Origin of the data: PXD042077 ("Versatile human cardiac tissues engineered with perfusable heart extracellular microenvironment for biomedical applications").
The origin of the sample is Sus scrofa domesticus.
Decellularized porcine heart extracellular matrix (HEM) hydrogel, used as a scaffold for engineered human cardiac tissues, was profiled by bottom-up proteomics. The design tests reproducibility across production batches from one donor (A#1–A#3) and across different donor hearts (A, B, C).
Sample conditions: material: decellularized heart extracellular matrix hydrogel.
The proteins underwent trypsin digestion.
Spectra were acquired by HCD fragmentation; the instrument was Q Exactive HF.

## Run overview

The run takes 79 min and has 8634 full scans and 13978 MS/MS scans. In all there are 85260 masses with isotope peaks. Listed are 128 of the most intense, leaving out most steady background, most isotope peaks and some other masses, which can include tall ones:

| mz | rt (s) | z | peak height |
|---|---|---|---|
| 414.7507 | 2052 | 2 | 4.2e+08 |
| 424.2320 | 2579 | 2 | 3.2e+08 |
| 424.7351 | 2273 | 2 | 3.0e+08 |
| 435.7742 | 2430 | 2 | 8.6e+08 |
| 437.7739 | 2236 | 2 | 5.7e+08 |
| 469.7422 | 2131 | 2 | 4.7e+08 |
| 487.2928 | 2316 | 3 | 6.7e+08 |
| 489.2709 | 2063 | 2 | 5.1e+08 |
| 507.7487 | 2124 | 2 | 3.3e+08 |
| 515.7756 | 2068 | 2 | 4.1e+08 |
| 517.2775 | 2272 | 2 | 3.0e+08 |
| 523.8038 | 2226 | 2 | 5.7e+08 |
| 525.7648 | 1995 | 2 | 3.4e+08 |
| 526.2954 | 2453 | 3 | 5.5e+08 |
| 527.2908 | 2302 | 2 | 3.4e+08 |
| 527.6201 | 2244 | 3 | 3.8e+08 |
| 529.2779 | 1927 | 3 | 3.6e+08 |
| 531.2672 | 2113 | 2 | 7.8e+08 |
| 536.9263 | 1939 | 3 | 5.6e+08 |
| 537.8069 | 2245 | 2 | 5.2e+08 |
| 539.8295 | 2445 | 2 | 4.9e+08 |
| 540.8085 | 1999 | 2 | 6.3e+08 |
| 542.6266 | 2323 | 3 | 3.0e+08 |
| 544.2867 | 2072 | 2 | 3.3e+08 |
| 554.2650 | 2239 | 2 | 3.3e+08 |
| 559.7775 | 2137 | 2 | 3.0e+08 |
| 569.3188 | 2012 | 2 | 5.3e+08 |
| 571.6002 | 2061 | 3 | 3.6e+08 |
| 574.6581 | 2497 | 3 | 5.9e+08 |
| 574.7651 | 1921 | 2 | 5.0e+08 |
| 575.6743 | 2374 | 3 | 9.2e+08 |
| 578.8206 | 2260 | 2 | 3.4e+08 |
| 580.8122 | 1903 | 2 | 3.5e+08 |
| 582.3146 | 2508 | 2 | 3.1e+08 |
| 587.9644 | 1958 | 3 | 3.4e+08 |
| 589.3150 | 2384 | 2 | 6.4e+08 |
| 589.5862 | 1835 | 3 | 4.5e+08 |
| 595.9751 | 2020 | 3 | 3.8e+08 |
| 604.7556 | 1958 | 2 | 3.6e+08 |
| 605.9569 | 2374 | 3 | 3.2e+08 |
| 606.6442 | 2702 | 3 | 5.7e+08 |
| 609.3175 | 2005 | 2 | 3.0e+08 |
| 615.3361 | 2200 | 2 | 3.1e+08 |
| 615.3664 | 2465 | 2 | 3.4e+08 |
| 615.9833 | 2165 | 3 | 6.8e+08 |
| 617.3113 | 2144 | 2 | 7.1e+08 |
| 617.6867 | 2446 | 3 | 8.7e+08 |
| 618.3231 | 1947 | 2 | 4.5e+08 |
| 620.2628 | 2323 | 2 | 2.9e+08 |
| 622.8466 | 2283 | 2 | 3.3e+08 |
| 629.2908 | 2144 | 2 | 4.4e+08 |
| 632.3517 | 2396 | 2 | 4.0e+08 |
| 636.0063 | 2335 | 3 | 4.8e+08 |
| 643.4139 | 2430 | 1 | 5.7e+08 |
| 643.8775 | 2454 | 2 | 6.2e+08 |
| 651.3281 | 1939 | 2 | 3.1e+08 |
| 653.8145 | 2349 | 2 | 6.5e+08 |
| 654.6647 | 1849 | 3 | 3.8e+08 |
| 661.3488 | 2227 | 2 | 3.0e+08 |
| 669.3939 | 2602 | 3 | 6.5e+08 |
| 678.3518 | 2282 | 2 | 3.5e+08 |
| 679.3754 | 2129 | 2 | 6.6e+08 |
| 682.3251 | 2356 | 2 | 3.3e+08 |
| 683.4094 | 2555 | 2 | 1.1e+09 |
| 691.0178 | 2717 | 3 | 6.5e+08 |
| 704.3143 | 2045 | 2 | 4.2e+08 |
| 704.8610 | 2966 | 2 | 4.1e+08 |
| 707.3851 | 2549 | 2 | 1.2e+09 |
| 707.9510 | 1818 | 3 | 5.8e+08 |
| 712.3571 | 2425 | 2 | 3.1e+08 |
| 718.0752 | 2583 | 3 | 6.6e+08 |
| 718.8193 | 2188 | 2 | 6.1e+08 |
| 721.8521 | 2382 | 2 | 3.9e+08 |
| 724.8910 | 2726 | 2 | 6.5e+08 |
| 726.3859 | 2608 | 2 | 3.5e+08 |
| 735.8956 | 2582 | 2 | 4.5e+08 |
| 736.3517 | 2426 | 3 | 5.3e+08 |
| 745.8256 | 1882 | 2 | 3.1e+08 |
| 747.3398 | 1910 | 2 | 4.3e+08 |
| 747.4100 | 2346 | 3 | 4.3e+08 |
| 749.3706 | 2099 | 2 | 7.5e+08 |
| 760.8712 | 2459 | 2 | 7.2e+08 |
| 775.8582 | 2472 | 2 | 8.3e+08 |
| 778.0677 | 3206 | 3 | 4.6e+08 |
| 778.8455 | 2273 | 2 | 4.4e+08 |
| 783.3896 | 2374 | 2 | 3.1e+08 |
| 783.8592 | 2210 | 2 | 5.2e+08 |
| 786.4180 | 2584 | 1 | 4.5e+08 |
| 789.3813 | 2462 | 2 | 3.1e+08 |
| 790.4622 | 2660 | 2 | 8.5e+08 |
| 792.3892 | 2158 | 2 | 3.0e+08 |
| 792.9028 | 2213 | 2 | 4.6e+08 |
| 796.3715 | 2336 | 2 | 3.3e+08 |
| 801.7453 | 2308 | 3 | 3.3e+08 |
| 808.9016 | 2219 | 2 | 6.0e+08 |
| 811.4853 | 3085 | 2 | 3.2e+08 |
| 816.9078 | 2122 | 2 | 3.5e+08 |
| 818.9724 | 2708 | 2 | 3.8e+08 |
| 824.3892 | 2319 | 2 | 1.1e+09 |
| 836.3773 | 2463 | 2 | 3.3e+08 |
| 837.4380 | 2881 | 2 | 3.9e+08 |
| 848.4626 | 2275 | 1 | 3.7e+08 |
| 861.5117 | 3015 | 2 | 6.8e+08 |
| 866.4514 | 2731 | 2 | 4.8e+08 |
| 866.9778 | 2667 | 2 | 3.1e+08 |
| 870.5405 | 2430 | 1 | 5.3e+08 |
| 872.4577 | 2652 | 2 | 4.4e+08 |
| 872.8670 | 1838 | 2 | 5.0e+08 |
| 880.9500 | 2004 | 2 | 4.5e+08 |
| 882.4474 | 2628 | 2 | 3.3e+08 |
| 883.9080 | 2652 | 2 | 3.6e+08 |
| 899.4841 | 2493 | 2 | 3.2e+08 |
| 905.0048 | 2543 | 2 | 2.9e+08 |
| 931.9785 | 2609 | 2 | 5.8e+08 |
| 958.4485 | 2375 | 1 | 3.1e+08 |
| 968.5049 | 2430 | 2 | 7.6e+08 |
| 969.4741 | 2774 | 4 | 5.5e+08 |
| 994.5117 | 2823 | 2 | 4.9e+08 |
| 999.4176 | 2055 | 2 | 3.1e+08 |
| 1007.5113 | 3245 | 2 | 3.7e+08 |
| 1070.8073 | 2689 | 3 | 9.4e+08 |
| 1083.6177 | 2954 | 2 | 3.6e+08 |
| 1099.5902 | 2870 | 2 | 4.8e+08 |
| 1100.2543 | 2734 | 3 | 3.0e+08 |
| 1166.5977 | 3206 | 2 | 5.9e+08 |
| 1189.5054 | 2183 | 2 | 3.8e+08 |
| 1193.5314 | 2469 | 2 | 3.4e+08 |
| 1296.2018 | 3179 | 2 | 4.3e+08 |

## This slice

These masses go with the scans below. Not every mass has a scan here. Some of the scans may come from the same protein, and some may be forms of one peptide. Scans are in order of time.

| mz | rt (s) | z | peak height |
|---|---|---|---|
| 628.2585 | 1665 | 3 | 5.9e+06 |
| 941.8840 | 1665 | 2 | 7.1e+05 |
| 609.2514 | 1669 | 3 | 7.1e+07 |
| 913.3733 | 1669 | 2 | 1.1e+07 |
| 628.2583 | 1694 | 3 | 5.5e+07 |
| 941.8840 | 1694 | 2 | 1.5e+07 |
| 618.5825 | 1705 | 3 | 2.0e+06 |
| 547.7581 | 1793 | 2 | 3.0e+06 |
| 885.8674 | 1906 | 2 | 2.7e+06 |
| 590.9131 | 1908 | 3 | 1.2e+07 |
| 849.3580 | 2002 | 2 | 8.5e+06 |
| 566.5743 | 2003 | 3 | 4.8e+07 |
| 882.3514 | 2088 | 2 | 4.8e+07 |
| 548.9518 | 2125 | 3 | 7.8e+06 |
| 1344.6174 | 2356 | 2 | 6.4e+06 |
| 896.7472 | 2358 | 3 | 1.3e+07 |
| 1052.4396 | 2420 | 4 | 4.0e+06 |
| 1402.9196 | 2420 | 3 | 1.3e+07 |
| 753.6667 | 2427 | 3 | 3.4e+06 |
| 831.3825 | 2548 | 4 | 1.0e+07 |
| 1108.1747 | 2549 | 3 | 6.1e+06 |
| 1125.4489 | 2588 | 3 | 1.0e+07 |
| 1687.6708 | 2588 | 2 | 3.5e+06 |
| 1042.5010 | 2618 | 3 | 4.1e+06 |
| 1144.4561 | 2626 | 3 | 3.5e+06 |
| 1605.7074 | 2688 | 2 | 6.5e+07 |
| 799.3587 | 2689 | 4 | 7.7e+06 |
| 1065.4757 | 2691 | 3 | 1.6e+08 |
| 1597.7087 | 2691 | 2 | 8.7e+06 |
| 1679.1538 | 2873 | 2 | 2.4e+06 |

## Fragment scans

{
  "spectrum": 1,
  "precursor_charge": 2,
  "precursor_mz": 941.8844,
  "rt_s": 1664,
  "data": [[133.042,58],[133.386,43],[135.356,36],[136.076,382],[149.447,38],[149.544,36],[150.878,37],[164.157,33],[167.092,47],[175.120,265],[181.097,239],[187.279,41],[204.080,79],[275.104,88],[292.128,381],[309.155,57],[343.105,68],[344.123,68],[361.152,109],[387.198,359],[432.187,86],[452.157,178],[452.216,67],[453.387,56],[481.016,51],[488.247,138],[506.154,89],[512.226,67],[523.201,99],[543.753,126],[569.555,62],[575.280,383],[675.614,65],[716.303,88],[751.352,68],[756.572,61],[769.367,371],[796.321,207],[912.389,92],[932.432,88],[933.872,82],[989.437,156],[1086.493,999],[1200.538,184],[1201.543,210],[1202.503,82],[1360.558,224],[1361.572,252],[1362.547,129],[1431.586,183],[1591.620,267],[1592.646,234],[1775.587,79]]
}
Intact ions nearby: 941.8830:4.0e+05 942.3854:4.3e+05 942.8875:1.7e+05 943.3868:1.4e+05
Marked peaks:
y(9)+	1086.493
y(5)+	575.280
imm Y	136.076
b(2)+	292.128
y(6)+	769.367
y(3)+	387.198
y(13)+	1591.620
y(1)+	175.120
y(11)+ isotope	1361.572
y(11)+	1360.558
y(10)+ isotope	1201.543
y(13)++	796.321
y(10)+	1200.538
y(12)+	1431.586
b(3)+	452.157
y(8)+	989.437
y(4)+	488.247
y(9)++	543.753
b(4)+	523.201
b(2)-NH3+	275.104
y(7)+	932.432
y(12)++	716.303
internal NPGY	432.187
y(6)-H2O+	751.352
internal PGYH(cam)	512.226
imm C(cam)	133.042
Proposed peptides:
- YQC(cam)AC(cam)NPGYH(cam)STPDR (highly likely, 90%)
Source protein: a variant or close relative of Fibrillin-1 (FBN1, Q9TV36)

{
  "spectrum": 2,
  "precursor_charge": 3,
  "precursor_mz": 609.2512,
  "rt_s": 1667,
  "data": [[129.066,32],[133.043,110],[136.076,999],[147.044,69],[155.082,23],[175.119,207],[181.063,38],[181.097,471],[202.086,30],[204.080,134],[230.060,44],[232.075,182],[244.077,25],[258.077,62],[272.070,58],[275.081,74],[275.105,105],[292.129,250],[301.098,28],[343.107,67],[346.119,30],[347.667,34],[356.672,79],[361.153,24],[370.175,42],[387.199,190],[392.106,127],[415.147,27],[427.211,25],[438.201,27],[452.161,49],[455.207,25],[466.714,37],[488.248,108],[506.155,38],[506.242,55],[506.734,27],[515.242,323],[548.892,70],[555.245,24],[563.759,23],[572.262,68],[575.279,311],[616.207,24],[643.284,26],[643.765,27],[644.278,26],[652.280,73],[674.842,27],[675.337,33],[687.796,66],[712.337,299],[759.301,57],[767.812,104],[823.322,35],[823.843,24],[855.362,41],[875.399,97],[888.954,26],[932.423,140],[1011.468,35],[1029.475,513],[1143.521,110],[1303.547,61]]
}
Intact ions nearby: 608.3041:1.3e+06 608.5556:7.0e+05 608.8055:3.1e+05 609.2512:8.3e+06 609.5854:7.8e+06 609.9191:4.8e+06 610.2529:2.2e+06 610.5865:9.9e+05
Against scan 1, the neutral mass is about 57.02 Da lighter. The peaks in common include scan 1's b(2)+, b(3)+, y(1)+, y(3)+, y(4)+ and y(5)+. Moved by the same mass, divided by the ion's charge: scan 1's y(6)+ to 712.337, y(7)+ to 875.399, y(8)+ to 932.423, y(9)+ to 1029.475, y(9)++ to 515.242.
Marked peaks:
imm Y	136.076
y(9)+	1029.475
y(9)++	515.242
y(5)+	575.279
y(6)+	712.337
b(2)+	292.129
y(1)+	175.119
y(3)+	387.199
internal C(cam)A	232.075
y(8)+	932.423
internal C(cam)A-CO	204.080
internal C(cam)AC(cam)	392.106
y(10)+	1143.521
imm C(cam)	133.043
y(4)+	488.248
b(2)-NH3+	275.105
y(13)++	767.812
y(7)+	875.399
y(6)++	356.672
internal C(cam)N	275.081
y(11)++	652.280
y(10)++	572.262
y(12)++	687.796
y(11)+	1303.547
y(13)-NH3++	759.301
b(3)+	452.161
y(3)-NH3+	370.175
y(8)++	466.714
y(14)-NH3++	823.322
y(9)-H2O+	1011.468
y(6)-H2O++	347.667
internal AC(cam)N	346.119
y(11)-NH3++	643.765
y(7)++	438.201
internal PGYHST	643.284
internal PGYH	455.207
internal PG	155.082
Proposed peptides:
- YQC(cam)AC(cam)NPGYHSTPDR (almost certain, 99%)
Source protein: a variant or close relative of Fibrillin-1 (FBN1, Q9TV36)

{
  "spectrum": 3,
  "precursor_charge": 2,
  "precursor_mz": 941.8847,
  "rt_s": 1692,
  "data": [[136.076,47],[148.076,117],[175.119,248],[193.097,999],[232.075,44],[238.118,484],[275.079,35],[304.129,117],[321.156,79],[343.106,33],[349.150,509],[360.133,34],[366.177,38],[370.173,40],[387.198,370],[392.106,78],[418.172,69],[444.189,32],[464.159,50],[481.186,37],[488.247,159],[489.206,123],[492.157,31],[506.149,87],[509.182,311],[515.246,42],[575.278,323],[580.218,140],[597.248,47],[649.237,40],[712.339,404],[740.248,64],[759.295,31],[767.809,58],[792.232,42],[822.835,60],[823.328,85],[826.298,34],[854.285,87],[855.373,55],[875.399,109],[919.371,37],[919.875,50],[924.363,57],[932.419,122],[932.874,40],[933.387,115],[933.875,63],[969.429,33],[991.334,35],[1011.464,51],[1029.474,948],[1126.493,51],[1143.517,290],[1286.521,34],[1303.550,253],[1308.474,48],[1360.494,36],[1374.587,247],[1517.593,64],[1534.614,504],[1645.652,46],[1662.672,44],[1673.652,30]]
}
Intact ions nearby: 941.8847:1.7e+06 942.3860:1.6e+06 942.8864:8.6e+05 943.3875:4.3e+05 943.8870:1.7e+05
Same precursor as scan 1 and at about the same time. A modification may sit on another residue here, which would move the fragments between the two sites. Shared peaks include that scan's y(1)+, y(3)+, y(4)+ and y(5)+.
Marked peaks:
a(1)+	193.097
y(9)+	1029.474
b(2)+	349.150
y(13)+	1534.614
y(6)+	712.339
y(3)+	387.198
y(5)+	575.278
b(3)+	509.182
y(10)+	1143.517
y(11)+	1303.550
y(1)+	175.119
y(12)+	1374.587
y(4)+	488.247
b(4)+	580.218
internal YHST	489.206
y(8)+	932.419
y(7)+	875.399
b(6)+	854.285
internal C(cam)AC(cam)N	506.149
y(14)-NH3++	823.328
a(2)+	321.156
internal C(cam)AC(cam)	392.106
y(13)-NH3+	1517.593
b(5)+	740.248
y(14)-H2O++	822.835
y(13)++	767.809
y(9)-H2O+	1011.464
y(10)-NH3+	1126.493
imm Y	136.076
y(14)-NH3+	1645.652
y(14)+	1662.672
internal C(cam)A	232.075
y(9)++	515.246
y(3)-NH3+	370.173
parent-H2O++	932.874
a(3)+	481.186
internal C(cam)N	275.079
b(8)-NH3+	991.334
internal QC(cam)A	360.133
a(6)+	826.298
y(11)-NH3+	1286.521
b(3)-NH3+	492.157
y(13)-NH3++	759.295
Proposed peptides:
- (cam)-YQC(cam)AC(cam)NPGYHSTPDR (highly likely, 85%)
Source protein: a variant or close relative of Fibrillin-1 (FBN1, Q9TV36)

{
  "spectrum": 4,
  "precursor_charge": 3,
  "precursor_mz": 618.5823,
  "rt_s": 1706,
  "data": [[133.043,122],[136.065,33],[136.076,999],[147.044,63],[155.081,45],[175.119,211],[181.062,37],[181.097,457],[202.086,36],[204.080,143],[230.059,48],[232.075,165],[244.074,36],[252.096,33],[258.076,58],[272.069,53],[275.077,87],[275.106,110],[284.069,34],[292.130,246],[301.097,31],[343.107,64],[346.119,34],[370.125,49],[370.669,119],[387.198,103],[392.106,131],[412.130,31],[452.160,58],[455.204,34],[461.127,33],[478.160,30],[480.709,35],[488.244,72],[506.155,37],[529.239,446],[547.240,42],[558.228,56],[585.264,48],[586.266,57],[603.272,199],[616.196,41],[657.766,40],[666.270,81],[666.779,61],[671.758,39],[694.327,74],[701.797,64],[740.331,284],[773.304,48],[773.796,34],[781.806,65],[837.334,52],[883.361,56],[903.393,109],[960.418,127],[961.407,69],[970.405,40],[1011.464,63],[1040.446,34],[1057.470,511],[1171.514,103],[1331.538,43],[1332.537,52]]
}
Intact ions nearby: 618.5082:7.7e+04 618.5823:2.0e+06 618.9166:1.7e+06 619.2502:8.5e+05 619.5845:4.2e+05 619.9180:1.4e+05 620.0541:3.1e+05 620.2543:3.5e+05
Against scan 2, the neutral mass is about 27.99 Da heavier. The peaks in common include scan 2's b(2)+, b(3)+, y(1)+, y(3)+ and y(4)+. Shifted by that mass, divided by the ion's charge: scan 2's y(5)+ to 603.272, y(6)+ to 740.331, y(6)++ to 370.669, y(7)+ to 903.393, y(8)+ to 960.418.
Marked peaks:
imm Y	136.076
y(9)+	1057.470
y(9)++	529.239
y(6)+	740.331
b(2)+	292.130
y(1)+	175.119
y(5)+	603.272
internal C(cam)A	232.075
internal C(cam)A-CO	204.080
internal C(cam)AC(cam)	392.106
y(8)+	960.418
imm C(cam)	133.043
y(6)++	370.669
b(2)-NH3+	275.106
y(7)+	903.393
y(10)+	1171.514
y(3)+	387.198
y(11)++	666.270
y(4)+	488.244
y(13)++	781.806
y(12)++	701.797
b(3)+	452.160
y(10)++	586.266
y(11)+ isotope	1332.537
y(14)-NH3++	837.334
y(13)-NH3++	773.304
y(5)-H2O+	585.264
internal PG	155.081
y(11)+	1331.538
y(11)-NH3++	657.766
y(8)++	480.709
y(9)-NH3+	1040.446
internal PGYH	455.204
b(13)-H2O++	773.796
internal AC(cam)N	346.119
Proposed peptides:
- YQC(cam)AC(cam)NPGYHS(fo)TPDR (highly likely, 90%)
Source protein: a variant or close relative of Fibrillin-1 (FBN1, Q9TV36)

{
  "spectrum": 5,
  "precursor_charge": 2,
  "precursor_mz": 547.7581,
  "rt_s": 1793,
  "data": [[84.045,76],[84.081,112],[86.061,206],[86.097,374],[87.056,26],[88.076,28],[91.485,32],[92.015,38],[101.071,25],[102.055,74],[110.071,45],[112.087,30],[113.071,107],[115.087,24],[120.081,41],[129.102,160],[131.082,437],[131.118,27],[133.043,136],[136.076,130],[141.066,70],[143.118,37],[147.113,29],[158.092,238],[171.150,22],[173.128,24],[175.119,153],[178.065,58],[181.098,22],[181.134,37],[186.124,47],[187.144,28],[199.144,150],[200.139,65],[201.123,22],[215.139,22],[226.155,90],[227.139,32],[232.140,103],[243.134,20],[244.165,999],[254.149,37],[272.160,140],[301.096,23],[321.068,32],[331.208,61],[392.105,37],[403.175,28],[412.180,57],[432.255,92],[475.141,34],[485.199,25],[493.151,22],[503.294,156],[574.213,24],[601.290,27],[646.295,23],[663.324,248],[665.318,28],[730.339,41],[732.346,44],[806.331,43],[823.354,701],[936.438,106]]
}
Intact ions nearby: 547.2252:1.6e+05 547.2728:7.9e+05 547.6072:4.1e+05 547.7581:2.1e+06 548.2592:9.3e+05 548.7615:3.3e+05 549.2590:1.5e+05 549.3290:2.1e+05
Marked peaks:
a(2)+	244.165
y(7)+	823.354
a(1)+	131.082
imm L/I	86.097
y(6)+	663.324
y(1)-NH3+	158.092
y(5)+	503.294
y(1)+	175.119
b(2)+	272.160
imm C(cam)	133.043
y(8)+	936.438
y(2)+	232.140
y(4)+	432.255
y(3)+	331.208
y(7)++	412.180
y(7)-NH3+	806.331
b(2)-H2O+	254.149
internal C(cam)C(cam)A	392.105
internal C(cam)C(cam)	321.068
imm R-NH3	112.087
y(7)-H2O++	403.175
internal TV-CO	173.128
b(4)-H2O+	574.213
y(6)-NH3+	646.295
internal C(cam)C(cam)AT	493.151
internal TV	201.123
Proposed peptides:
- (cam)-TLC(cam)C(cam)ATVGR (more likely than not, 80%)
Source protein: Fibrillin-1 (FBN1, Q9TV36), if the peptide is right

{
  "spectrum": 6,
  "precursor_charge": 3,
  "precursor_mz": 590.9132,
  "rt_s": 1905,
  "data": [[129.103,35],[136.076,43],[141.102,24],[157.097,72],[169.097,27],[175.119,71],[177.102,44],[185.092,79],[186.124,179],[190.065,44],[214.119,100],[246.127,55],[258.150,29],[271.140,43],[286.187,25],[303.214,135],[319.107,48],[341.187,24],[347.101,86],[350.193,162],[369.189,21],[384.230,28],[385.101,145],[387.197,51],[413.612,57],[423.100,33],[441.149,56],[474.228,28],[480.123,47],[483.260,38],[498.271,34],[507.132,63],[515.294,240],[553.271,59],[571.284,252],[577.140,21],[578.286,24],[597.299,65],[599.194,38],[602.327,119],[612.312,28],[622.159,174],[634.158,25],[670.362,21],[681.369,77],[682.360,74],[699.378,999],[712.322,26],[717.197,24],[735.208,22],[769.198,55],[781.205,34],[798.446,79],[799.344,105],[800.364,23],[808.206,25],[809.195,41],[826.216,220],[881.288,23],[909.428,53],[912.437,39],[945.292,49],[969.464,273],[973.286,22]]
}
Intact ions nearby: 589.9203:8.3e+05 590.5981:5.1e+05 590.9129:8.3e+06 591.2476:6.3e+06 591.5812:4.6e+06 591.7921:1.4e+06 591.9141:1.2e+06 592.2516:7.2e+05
Marked peaks:
y(6)+	699.378
y(4)+	515.294
b(6)+	826.216
b(4)+	622.159
y(6)++	350.193
y(2)+	303.214
y(5)+	602.327
b(2)+	347.101
internal PS	185.092
y(7)+	798.446
y(6)-H2O+	681.369
internal PS-CO	157.097
b(3)+	507.132
internal PSPDR	553.271
b(5)+	769.198
a(7)+	945.292
a(2)+	319.107
internal C(cam)DM(ox)G	480.123
a(1)+	190.065
y(1)-H2O+	129.103
y(4)-NH3+	498.271
internal C(cam)DM(ox)	423.100
y(4)++	258.150
y(2)-NH3+	286.187
b(6)-H2O+	808.206
y(6)-H2O++	341.187
b(7)+	973.286
internal PDR	369.189
Proposed peptides:
- (cam)-C(cam)EC(cam)DM(ox)GFVPSPDRK (highly likely, 90%)
Source protein: a variant or close relative of Fibrillin-1 (FBN1, Q9TV36)

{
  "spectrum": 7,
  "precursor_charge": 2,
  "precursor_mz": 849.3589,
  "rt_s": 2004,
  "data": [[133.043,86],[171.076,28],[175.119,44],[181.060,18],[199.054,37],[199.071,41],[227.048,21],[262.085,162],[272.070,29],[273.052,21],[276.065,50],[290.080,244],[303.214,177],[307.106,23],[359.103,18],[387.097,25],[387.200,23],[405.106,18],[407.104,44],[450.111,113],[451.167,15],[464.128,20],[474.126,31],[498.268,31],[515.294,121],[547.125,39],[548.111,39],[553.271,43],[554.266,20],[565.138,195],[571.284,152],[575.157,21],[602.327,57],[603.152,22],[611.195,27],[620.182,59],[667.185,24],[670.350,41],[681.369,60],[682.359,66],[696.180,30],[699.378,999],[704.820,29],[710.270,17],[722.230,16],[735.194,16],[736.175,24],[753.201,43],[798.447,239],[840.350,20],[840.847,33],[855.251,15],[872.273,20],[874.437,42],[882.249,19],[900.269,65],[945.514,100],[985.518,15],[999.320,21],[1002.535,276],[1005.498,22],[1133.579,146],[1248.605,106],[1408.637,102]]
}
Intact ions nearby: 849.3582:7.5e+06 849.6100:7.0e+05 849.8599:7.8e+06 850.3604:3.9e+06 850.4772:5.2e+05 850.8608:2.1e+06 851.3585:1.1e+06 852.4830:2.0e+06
Against scan 6, this peptide measures about 73.01 Da lighter. Recurring here: that scan's y(2)+, y(4)+, y(5)+, y(6)+ and y(7)+. Moved by the same mass: scan 6's b(5)+ to 696.180, b(6)+ to 753.201, b(7)+ to 900.269.
Marked peaks:
y(6)+	699.378
y(9)+	1002.535
b(2)+	290.080
y(7)+	798.447
b(4)+	565.138
y(2)+	303.214
a(2)+	262.085
y(10)+	1133.579
y(4)+	515.294
b(3)+	450.111
y(11)+	1248.605
y(12)+	1408.637
y(8)+	945.514
a(1)+	133.043
y(6)-NH3+	682.359
b(7)+	900.269
y(6)-H2O+	681.369
y(5)+	602.327
internal C(cam)D	276.065
internal C(cam)DM	407.104
internal PSPDR	553.271
b(6)+	753.201
b(4)-H2O+	547.125
parent-NH3++	840.847
y(4)-NH3+	498.268
b(5)+	696.180
y(12)++	704.820
b(2)-H2O+	272.070
internal EC(cam)D-H2O	387.097
a(7)+	872.273
internal C(cam)DMG	464.128
parent-H2O++	840.350
internal EC(cam)D	405.106
b(6)-H2O+	735.194
y(9)-NH3+	985.518
internal DMGF	451.167
Proposed peptides:
- C(cam)EC(cam)DMGFVPSPDRK (almost certain, 99%)
Source protein: a variant or close relative of Fibrillin-1 (FBN1, Q9TV36)

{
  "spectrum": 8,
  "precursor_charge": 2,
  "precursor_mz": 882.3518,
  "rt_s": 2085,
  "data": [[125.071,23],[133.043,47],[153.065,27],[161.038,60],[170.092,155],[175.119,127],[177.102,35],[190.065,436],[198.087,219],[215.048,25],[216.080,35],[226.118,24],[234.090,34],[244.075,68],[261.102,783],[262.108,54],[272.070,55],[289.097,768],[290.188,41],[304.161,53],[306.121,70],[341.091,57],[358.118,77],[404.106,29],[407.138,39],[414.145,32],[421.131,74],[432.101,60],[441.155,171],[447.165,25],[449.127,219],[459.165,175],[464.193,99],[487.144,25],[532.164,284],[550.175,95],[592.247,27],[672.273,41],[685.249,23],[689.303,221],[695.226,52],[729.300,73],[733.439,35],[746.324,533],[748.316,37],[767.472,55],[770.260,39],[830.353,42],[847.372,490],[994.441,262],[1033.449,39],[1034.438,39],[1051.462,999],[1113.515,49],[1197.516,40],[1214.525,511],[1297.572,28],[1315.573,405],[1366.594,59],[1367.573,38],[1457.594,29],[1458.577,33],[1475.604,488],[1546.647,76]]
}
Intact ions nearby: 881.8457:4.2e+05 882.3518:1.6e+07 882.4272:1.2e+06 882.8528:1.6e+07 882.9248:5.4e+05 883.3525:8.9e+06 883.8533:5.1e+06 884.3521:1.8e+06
Marked peaks:
y(9)+	1051.462
a(2)+	261.102
b(2)+	289.097
y(6)+	746.324
y(10)+	1214.525
y(7)+	847.372
y(12)+	1475.604
a(1)+	190.065
y(11)+	1315.573
b(4)-H2O+	532.164
y(8)+	994.441
y(5)+	689.303
b(3)+	449.127
y(1)+	175.119
y(3)+	464.193
b(4)+	550.175
y(13)+	1546.647
a(3)+	421.131
y(6)-NH3+	729.300
y(2)+	304.161
b(5)-H2O+	695.226
imm C(cam)	133.043
y(7)-NH3+	830.353
y(5)-NH3+	672.273
y(9)-H2O+	1033.449
y(9)-NH3+	1034.438
b(6)+	770.260
y(12)-NH3+	1458.577
y(12)-H2O+	1457.594
y(11)-H2O+	1297.572
y(4)+	592.247
y(3)-NH3+	447.165
internal PQ	226.118
Proposed peptides:
- (cam)-C(cam)AC(cam)TYGFTGPQC(cam)ER (more likely than not, 70%)
Source protein: Fibrillin-1 (FBN1, Q9TV36), if the peptide is right

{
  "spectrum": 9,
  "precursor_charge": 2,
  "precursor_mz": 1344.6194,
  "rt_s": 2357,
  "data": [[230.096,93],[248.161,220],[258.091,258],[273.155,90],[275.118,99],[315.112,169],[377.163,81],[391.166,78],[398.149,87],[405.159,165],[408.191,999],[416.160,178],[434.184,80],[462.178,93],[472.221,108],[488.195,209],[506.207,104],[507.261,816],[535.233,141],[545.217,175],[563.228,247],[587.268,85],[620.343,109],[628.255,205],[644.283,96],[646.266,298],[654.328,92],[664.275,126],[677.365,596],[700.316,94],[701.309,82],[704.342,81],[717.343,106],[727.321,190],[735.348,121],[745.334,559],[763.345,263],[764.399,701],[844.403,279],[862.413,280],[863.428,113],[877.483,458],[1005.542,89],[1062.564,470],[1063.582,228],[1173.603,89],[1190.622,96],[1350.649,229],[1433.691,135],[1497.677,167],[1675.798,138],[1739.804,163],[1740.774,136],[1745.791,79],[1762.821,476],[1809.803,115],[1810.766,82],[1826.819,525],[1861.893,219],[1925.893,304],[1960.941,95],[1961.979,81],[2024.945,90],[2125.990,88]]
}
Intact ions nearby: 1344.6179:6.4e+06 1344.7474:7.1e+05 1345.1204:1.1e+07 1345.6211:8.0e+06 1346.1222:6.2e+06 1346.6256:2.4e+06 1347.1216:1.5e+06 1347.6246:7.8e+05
Marked peaks:
y(3)+	408.191
y(4)+	507.261
y(7)+	764.399
y(6)+	677.365
b(7)-H2O+	745.334
y(16)+	1826.819
y(16)-CH4SO+	1762.821
y(10)+	1062.564
y(8)+	877.483
y(17)+	1925.893
b(6)-H2O+	646.266
b(8)+	862.413
b(8)-H2O+	844.403
b(7)+	763.345
internal PC(cam)	258.091
b(5)+	563.228
y(12)+	1350.649
y(2)+	248.161
y(17)-CH4SO+	1861.893
b(4)+	416.160
b(5)-H2O+	545.217
internal GPC(cam)	315.112
y(13)+	1497.677
internal PC(cam)F	405.159
y(15)+	1739.804
a(5)+	535.233
y(15)-CH4SO+	1675.798
y(13)-CH4SO+	1433.691
b(6)+	664.275
a(7)+	735.348
y(16)-NH3+	1809.803
y(5)+	620.343
internal PC(cam)FT	506.207
y(11)+	1190.622
internal GPC(cam)F	462.178
internal PC(cam)-CO	230.096
y(18)+	2024.945
y(9)+	1005.542
y(11)-NH3+	1173.603
y(19)+	2125.990
b(4)-H2O+	398.149
internal PC(cam)FTVV	704.342
y(3)-NH3+	391.166
Proposed peptides:
- TGPC(cam)FTVVSNQM(ox)C(cam)QGQLSGIVC(cam)TK (almost certain, 99%)
Source protein: Fibrillin-1 (FBN1, Q9TV36)

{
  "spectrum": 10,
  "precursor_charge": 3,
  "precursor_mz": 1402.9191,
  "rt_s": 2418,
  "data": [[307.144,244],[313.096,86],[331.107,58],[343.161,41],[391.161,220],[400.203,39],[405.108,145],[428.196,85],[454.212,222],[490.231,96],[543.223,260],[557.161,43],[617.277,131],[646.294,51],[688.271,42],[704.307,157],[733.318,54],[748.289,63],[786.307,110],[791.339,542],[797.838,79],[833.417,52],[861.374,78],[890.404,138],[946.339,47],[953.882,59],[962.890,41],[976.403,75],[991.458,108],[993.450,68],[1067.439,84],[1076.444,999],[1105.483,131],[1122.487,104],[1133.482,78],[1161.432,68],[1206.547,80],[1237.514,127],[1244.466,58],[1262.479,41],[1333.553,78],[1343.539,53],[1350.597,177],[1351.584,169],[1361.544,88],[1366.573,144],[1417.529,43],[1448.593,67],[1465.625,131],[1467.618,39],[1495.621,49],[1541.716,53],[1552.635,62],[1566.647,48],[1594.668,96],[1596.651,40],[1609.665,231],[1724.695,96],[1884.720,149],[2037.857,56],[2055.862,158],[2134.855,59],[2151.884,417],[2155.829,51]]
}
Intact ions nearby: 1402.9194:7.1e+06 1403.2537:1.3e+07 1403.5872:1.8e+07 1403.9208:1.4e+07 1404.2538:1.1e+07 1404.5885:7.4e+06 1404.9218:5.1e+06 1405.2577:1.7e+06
Marked peaks:
y(19)++	1076.444
y(6)+	791.339
y(19)+	2151.884
internal PGIC(cam)D	543.223
y(2)+	307.144
y(14)+	1609.665
y(3)+	454.212
b(3)+	391.161
b(11)+	1350.597
b(17)+	2055.862
y(5)+	704.307
y(16)+	1884.720
internal C(cam)ED	405.108
y(11)+	1366.573
y(7)+	890.404
y(4)+	617.277
b(12)+	1465.625
b(10)+	1237.514
y(8)+	991.458
b(9)+	1122.487
b(4)+	490.231
b(13)+	1594.668
y(15)+	1724.695
internal PGIC(cam)	428.196
y(19)-H2O++	1067.439
y(10)+	1206.547
b(13)++	797.838
b(8)+	993.450
b(12)-NH3+	1448.593
y(13)+	1552.635
y(19)-NH3+	2134.855
b(17)-H2O+	2037.857
b(12)++	733.318
b(7)+	833.417
y(12)+	1495.621
internal NEV	343.161
b(16)-H2O++	962.890
Proposed peptides:
- FNEVSQKC(cam)EDIDEC(cam)STIPGIC(cam)DGGEC(cam)TNTVSSYFC(cam)K (almost certain, 99%)
Source protein: Fibrillin-1 (FBN1, Q9TV36)

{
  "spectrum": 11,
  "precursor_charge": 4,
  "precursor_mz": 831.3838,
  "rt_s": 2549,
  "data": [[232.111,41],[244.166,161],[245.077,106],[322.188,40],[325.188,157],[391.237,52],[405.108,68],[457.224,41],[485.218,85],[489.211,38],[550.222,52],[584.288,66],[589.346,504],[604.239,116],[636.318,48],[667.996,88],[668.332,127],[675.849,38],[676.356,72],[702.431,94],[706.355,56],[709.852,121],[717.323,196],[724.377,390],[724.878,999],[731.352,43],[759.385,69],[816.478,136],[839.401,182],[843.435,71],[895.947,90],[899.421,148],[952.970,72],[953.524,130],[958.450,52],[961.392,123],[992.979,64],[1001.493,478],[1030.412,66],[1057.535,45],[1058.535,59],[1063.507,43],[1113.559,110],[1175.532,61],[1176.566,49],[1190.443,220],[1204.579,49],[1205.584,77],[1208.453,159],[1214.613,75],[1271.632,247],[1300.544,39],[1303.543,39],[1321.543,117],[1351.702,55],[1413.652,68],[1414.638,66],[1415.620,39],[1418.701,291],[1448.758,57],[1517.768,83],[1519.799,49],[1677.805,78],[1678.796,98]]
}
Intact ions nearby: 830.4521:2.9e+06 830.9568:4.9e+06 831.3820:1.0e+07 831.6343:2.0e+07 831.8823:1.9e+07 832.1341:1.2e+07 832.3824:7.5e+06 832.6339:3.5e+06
Marked peaks:
y(5)+	589.346
y(17)++	1001.493
y(12)+	1418.701
y(11)+	1271.632
b(10)-H2O+	1190.443
b(6)+	717.323
y(14)++	839.401
b(10)+	1208.453
internal LPN	325.188
y(7)+	816.478
y(8)+	953.524
y(17)+++ isotope	668.332
b(8)+	961.392
y(12)++	709.852
b(11)+	1321.543
b(5)+	604.239
y(9)+	1113.559
internal ED	245.077
y(14)+ isotope	1678.796
y(6)+	702.431
y(15)++	895.947
y(17)+++	667.996
internal PNIC(cam)	485.218
y(13)+	1517.768
y(14)+	1677.805
y(10)+	1214.613
y(16)++	952.970
y(13)++	759.385
internal C(cam)ED	405.108
internal PNIC(cam)V	584.288
y(17)-NH3++	992.979
y(11)++	636.318
internal PNIC(cam)VF	731.352
y(2)+	322.188
b(11)-H2O+	1303.543
b(4)+	489.211
Proposed peptides:
- KAC(cam)EDIDEC(cam)SLPNIC(cam)VFGTC(cam)HNLPGLFR (almost certain, 99%)
Source protein: a variant or close relative of Fibrillin-1 (FBN1, Q9TV36)

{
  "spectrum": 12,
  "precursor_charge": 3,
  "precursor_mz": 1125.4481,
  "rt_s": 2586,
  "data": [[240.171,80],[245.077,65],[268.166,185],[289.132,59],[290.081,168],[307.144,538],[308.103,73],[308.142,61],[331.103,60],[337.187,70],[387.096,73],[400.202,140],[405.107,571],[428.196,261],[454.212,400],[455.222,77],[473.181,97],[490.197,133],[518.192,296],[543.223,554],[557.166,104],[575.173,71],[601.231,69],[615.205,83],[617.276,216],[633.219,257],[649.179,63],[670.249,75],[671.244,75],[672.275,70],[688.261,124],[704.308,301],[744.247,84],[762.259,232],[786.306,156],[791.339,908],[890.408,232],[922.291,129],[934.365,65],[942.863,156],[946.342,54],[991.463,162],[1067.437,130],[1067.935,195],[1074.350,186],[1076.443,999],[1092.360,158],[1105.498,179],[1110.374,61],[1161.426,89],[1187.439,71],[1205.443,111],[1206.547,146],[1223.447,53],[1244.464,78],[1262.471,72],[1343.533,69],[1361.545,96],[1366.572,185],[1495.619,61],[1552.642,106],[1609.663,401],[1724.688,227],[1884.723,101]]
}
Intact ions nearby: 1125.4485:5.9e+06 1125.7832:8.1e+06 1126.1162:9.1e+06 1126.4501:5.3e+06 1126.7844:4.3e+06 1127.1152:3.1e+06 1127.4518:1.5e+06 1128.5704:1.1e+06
Relative to scan 10, the neutral mass is about 832.41 Da lighter. The peaks in common include scan 10's y(10)+, y(11)+, y(12)+, y(13)+, y(14)+, y(15)+, y(16)+ and y(19)++. Moved by the same mass: that scan's b(9)+ to 290.081 (b(2)+ here), b(10)+ to 405.107 (b(3)+ here), b(11)+ to 518.192 (b(4)+ here), b(12)+ to 633.219 (b(5)+ here), b(13)+ to 762.259 (b(6)+ here).
Marked peaks:
y(19)++	1076.443
y(6)+	791.339
b(3)+	405.107
internal PGIC(cam)D	543.223
y(2)+	307.144
y(14)+	1609.663
y(3)+	454.212
y(5)+	704.308
b(4)+	518.192
internal PGIC(cam)	428.196
b(5)+	633.219
b(6)+	762.259
y(7)+	890.408
y(15)+	1724.688
y(4)+	617.276
y(19)-NH3++	1067.935
y(11)+	1366.572
internal IPG	268.166
y(9)+	1105.498
b(2)+	290.081
y(8)+	991.463
b(9)-H2O+	1092.360
y(16)++	942.863
y(10)+	1206.547
a(4)+	490.197
y(19)-H2O++	1067.437
b(7)+	922.291
b(10)-H2O+	1205.443
y(13)+	1552.642
y(16)+	1884.723
b(6)-H2O+	744.247
b(5)-H2O+	615.205
b(3)-H2O+	387.096
internal ED	245.077
b(9)+	1110.374
y(12)+	1495.619
y(2)-H2O+	289.132
b(10)+	1223.447
Proposed peptides:
- C(cam)EDIDEC(cam)STIPGIC(cam)DGGEC(cam)TNTVSSYFC(cam)K (almost certain, 99%)
Source protein: Fibrillin-1 (FBN1, Q9TV36)

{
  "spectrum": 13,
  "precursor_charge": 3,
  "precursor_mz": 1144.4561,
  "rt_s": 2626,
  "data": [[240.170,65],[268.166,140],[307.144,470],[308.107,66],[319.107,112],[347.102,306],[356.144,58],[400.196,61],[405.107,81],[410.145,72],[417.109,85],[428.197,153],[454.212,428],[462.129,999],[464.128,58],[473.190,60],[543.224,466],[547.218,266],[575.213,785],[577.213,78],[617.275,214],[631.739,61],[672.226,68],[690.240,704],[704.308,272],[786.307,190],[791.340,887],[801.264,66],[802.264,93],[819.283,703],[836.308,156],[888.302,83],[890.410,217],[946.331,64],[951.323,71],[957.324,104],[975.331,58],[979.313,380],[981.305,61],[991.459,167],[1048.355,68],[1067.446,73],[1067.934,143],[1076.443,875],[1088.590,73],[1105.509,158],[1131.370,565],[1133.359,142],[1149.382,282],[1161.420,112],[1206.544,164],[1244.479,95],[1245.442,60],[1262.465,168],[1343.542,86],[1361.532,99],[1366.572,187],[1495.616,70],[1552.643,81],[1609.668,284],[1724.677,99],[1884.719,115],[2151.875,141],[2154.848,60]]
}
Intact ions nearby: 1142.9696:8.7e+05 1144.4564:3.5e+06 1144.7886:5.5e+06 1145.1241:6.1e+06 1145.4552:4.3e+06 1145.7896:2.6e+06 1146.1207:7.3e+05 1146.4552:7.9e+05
Compared with scan 12, this peptide measures about 57.02 Da heavier. Shared peaks include scan 12's y(10)+, y(11)+, y(12)+, y(13)+, y(14)+, y(15)+, y(16)+ and y(19)++. Shifted by that mass: scan 12's b(2)+ to 347.102, b(3)+ to 462.129, b(4)+ to 575.213, b(5)+ to 690.240, b(6)+ to 819.283.
Marked peaks:
b(3)+	462.129
y(6)+	791.340
y(19)++	1076.443
b(4)+	575.213
b(5)+	690.240
b(6)+	819.283
y(2)+	307.144
internal PGIC(cam)D	543.224
y(3)+	454.212
b(7)+	979.313
b(2)+	347.102
y(14)+	1609.668
b(9)-H2O+	1149.382
y(5)+	704.308
a(4)+	547.218
y(7)+	890.410
y(4)+	617.275
y(11)+	1366.572
b(10)-H2O+	1262.465
y(8)+	991.459
y(10)+	1206.544
internal PGIC(cam)	428.197
y(19)-NH3++	1067.934
y(19)+	2151.875
internal IPG	268.166
y(16)+	1884.719
a(2)+	319.107
y(15)+	1724.677
internal DEC(cam)	405.107
y(13)+	1552.643
y(19)-H2O++	1067.446
a(7)+	951.323
y(12)+	1495.616
b(5)-H2O+	672.226
internal FC(cam)	308.107
b(6)-H2O+	801.264
internal EDID	473.190
Proposed peptides:
- (cam)-C(cam)EDIDEC(cam)STIPGIC(cam)DGGEC(cam)TNTVSSYFC(cam)K (more likely than not, 75%)
Source protein: Fibrillin-1 (FBN1, Q9TV36), if the peptide is right

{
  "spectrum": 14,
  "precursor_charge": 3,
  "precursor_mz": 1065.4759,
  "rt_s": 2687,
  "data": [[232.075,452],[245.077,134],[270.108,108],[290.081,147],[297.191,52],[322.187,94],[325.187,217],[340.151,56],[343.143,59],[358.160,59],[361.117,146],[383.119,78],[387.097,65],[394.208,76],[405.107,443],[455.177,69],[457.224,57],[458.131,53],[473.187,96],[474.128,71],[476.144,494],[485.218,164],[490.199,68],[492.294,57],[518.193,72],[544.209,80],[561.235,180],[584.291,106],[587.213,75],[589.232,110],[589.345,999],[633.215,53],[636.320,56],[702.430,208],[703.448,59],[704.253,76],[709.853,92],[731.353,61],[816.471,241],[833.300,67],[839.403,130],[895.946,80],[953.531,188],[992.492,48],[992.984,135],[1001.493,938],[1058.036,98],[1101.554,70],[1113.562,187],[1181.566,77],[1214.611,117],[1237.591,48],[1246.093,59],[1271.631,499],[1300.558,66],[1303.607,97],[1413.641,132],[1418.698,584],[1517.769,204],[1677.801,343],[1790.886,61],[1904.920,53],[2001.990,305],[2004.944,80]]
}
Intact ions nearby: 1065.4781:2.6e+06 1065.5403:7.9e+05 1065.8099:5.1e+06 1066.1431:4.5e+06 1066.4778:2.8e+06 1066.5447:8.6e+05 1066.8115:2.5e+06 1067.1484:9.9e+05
Against scan 11, this peptide measures about 128.10 Da lighter. Recurring here: scan 11's y(11)++, y(12)+, y(12)++, y(13)+, y(14)+, y(14)++, y(15)++ and y(17)++. Moved by the same mass: that scan's b(4)+ to 361.117 (b(3)+ here), b(5)+ to 476.144 (b(4)+ here), b(6)+ to 589.232 (b(5)+ here), b(8)+ to 833.300 (b(7)+ here).
Marked peaks:
y(5)+	589.345
y(17)++	1001.493
y(12)+	1418.698
y(11)+	1271.631
b(4)+	476.144
b(2)+	232.075
internal C(cam)ED	405.107
y(14)+	1677.801
y(17)+	2001.990
y(7)+	816.471
internal LPN	325.187
y(6)+	702.430
y(13)+	1517.769
y(8)+	953.531
y(9)+	1113.562
a(5)+	561.235
internal PNIC(cam)	485.218
internal C(cam)E	290.081
b(3)+	361.117
y(17)-NH3++	992.984
internal ED	245.077
y(14)++	839.403
y(10)+	1214.611
b(5)+	589.232
internal PNIC(cam)V	584.291
y(18)++	1058.036
y(22)++	1303.607
internal EDID	473.187
y(2)+	322.187
y(12)++	709.853
y(15)++	895.946
y(20)++	1181.566
b(6)+	704.253
internal C(cam)EDI	518.193
y(19)++	1101.554
internal EC(cam)SL	490.199
b(7)+	833.300
internal C(cam)ED-H2O	387.097
internal PNIC(cam)VF	731.353
y(15)+	1790.886
y(21)++	1246.093
internal EDI	358.160
y(4)+	492.294
internal EDI-H2O	340.151
y(11)++	636.320
y(16)+	1904.920
b(4)-H2O+	458.131
y(17)-H2O++	992.492
Proposed peptides:
- AC(cam)EDIDEC(cam)SLPNIC(cam)VFGTC(cam)HNLPGLFR (almost certain, 99%)
Source protein: a variant or close relative of Fibrillin-1 (FBN1, Q9TV36)

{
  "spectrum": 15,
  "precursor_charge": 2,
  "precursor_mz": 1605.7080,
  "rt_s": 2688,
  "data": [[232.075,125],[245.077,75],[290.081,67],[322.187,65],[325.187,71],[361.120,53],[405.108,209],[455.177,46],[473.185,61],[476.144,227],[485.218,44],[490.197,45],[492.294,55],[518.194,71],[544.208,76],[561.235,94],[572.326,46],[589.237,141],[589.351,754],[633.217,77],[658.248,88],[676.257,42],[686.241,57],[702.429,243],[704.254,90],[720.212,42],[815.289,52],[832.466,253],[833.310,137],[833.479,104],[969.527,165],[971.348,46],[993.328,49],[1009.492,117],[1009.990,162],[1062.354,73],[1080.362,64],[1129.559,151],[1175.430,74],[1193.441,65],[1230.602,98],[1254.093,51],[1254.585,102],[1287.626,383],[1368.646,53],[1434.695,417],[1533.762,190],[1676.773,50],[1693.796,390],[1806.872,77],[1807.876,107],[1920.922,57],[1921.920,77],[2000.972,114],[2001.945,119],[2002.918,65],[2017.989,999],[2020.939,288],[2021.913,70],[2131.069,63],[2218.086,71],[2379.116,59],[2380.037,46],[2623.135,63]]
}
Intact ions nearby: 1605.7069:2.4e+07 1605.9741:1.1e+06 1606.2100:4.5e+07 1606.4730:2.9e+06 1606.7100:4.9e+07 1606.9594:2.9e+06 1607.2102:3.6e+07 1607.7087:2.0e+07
Marked peaks:
y(17)+	2017.989
y(5)+	589.351
y(12)+	1434.695
y(14)+	1693.796
y(11)+	1287.626
y(6)+	702.429
b(4)+	476.144
internal C(cam)ED	405.108
y(13)+	1533.762
y(8)+	969.527
y(17)++ isotope	1009.990
y(9)+	1129.559
b(2)+	232.075
y(17)++	1009.492
y(15)+ isotope	1807.876
y(21)++ isotope	1254.585
y(10)+	1230.602
b(6)+	704.254
y(15)+	1806.872
y(16)+ isotope	1921.920
internal ED	245.077
b(10)-H2O+	1175.430
b(9)-H2O+	1062.354
y(19)+	2218.086
internal LPN	325.187
internal C(cam)EDI	518.194
internal C(cam)E	290.081
b(10)+	1193.441
y(2)+	322.187
b(9)+	1080.362
y(18)+	2131.069
internal EDID	473.185
y(16)+	1920.922
b(6)-H2O+	686.241
y(4)+	492.294
b(3)+	361.120
b(7)-H2O+	815.289
y(21)++	1254.093
y(14)-NH3+	1676.773
b(8)+	993.328
y(5)-NH3+	572.326
internal EC(cam)SL	490.197
internal PNIC(cam)	485.218
a(6)+	676.257
Proposed peptides:
- AC(cam)EDIDEC(cam)SLPNIC(cam)VFGTC(cam)H(ox)NLPGLFR (less likely, 35%)
Source protein: a variant or close relative of Fibrillin-1 (FBN1, Q9TV36), if the peptide is right

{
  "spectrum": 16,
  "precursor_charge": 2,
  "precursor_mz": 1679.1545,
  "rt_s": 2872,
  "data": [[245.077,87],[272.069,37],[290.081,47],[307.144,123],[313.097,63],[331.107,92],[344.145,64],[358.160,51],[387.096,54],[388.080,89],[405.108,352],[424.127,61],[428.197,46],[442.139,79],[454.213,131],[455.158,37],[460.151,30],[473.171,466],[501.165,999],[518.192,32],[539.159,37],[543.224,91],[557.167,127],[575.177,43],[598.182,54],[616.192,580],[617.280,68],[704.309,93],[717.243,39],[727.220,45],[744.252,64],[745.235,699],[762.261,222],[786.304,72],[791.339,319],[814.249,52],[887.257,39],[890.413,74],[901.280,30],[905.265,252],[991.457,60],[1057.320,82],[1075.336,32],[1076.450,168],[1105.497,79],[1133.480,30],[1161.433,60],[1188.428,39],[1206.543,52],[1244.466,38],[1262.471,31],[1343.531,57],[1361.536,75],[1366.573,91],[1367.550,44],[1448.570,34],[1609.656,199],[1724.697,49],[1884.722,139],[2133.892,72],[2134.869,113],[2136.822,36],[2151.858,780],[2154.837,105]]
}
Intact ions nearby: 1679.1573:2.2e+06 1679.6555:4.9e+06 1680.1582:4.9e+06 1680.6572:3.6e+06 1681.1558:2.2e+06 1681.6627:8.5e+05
Marked peaks: none made
Proposed peptides: none found

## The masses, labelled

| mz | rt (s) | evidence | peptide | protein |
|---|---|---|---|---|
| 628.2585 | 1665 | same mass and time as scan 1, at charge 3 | YQC(cam)AC(cam)NPGYH(cam)STPDR | a variant or close relative of FBN1 |
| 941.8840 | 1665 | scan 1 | YQC(cam)AC(cam)NPGYH(cam)STPDR | a variant or close relative of FBN1 |
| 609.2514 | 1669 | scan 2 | YQC(cam)AC(cam)NPGYHSTPDR | a variant or close relative of FBN1 |
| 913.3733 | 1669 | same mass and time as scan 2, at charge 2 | YQC(cam)AC(cam)NPGYHSTPDR | a variant or close relative of FBN1 |
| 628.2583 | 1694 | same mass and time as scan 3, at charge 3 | (cam)-YQC(cam)AC(cam)NPGYHSTPDR | a variant or close relative of FBN1 |
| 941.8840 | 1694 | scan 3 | (cam)-YQC(cam)AC(cam)NPGYHSTPDR | a variant or close relative of FBN1 |
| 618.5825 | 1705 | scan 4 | YQC(cam)AC(cam)NPGYHS(fo)TPDR | a variant or close relative of FBN1 |
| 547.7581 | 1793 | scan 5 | (cam)-TLC(cam)C(cam)ATVGR (uncertain) | FBN1, if the peptide is right |
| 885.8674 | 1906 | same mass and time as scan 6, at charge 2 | (cam)-C(cam)EC(cam)DM(ox)GFVPSPDRK | a variant or close relative of FBN1 |
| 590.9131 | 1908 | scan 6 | (cam)-C(cam)EC(cam)DM(ox)GFVPSPDRK | a variant or close relative of FBN1 |
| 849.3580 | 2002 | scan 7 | C(cam)EC(cam)DMGFVPSPDRK | a variant or close relative of FBN1 |
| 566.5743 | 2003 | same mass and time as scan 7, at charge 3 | C(cam)EC(cam)DMGFVPSPDRK | a variant or close relative of FBN1 |
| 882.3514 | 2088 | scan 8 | (cam)-C(cam)AC(cam)TYGFTGPQC(cam)ER (uncertain) | FBN1, if the peptide is right |
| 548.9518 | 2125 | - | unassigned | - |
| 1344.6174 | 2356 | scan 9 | TGPC(cam)FTVVSNQM(ox)C(cam)QGQLSGIVC(cam)TK | FBN1 |
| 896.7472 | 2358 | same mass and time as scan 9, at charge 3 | TGPC(cam)FTVVSNQM(ox)C(cam)QGQLSGIVC(cam)TK | FBN1 |
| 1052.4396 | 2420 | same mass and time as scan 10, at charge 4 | FNEVSQKC(cam)EDIDEC(cam)STIPGIC(cam)DGGEC(cam)TNTVSSYFC(cam)K | FBN1 |
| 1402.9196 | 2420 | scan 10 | FNEVSQKC(cam)EDIDEC(cam)STIPGIC(cam)DGGEC(cam)TNTVSSYFC(cam)K | FBN1 |
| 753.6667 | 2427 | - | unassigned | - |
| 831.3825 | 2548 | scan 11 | KAC(cam)EDIDEC(cam)SLPNIC(cam)VFGTC(cam)HNLPGLFR | a variant or close relative of FBN1 |
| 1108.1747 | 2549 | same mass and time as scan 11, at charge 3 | KAC(cam)EDIDEC(cam)SLPNIC(cam)VFGTC(cam)HNLPGLFR | a variant or close relative of FBN1 |
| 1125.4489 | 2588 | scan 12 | C(cam)EDIDEC(cam)STIPGIC(cam)DGGEC(cam)TNTVSSYFC(cam)K | FBN1 |
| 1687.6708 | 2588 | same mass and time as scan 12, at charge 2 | C(cam)EDIDEC(cam)STIPGIC(cam)DGGEC(cam)TNTVSSYFC(cam)K | FBN1 |
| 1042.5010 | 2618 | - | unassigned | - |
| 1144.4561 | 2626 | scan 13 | (cam)-C(cam)EDIDEC(cam)STIPGIC(cam)DGGEC(cam)TNTVSSYFC(cam)K (uncertain) | FBN1, if the peptide is right |
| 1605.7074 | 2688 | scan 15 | AC(cam)EDIDEC(cam)SLPNIC(cam)VFGTC(cam)H(ox)NLPGLFR (only a guess) | a variant or close relative of FBN1, if the peptide is right |
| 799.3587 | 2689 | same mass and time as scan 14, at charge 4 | AC(cam)EDIDEC(cam)SLPNIC(cam)VFGTC(cam)HNLPGLFR | a variant or close relative of FBN1 |
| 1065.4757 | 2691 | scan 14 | AC(cam)EDIDEC(cam)SLPNIC(cam)VFGTC(cam)HNLPGLFR | a variant or close relative of FBN1 |
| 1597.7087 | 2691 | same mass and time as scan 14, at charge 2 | AC(cam)EDIDEC(cam)SLPNIC(cam)VFGTC(cam)HNLPGLFR | a variant or close relative of FBN1 |
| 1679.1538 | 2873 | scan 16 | unassigned | - |

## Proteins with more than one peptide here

- Scans 1, 2, 3, 4, 6, 7, 9, 10, 11, 12 and 14: 7 peptides of Fibrillin-1 (FBN1, Q9TV36) or of its close relatives. Scans 5, 8, 13 and 15 may belong here too.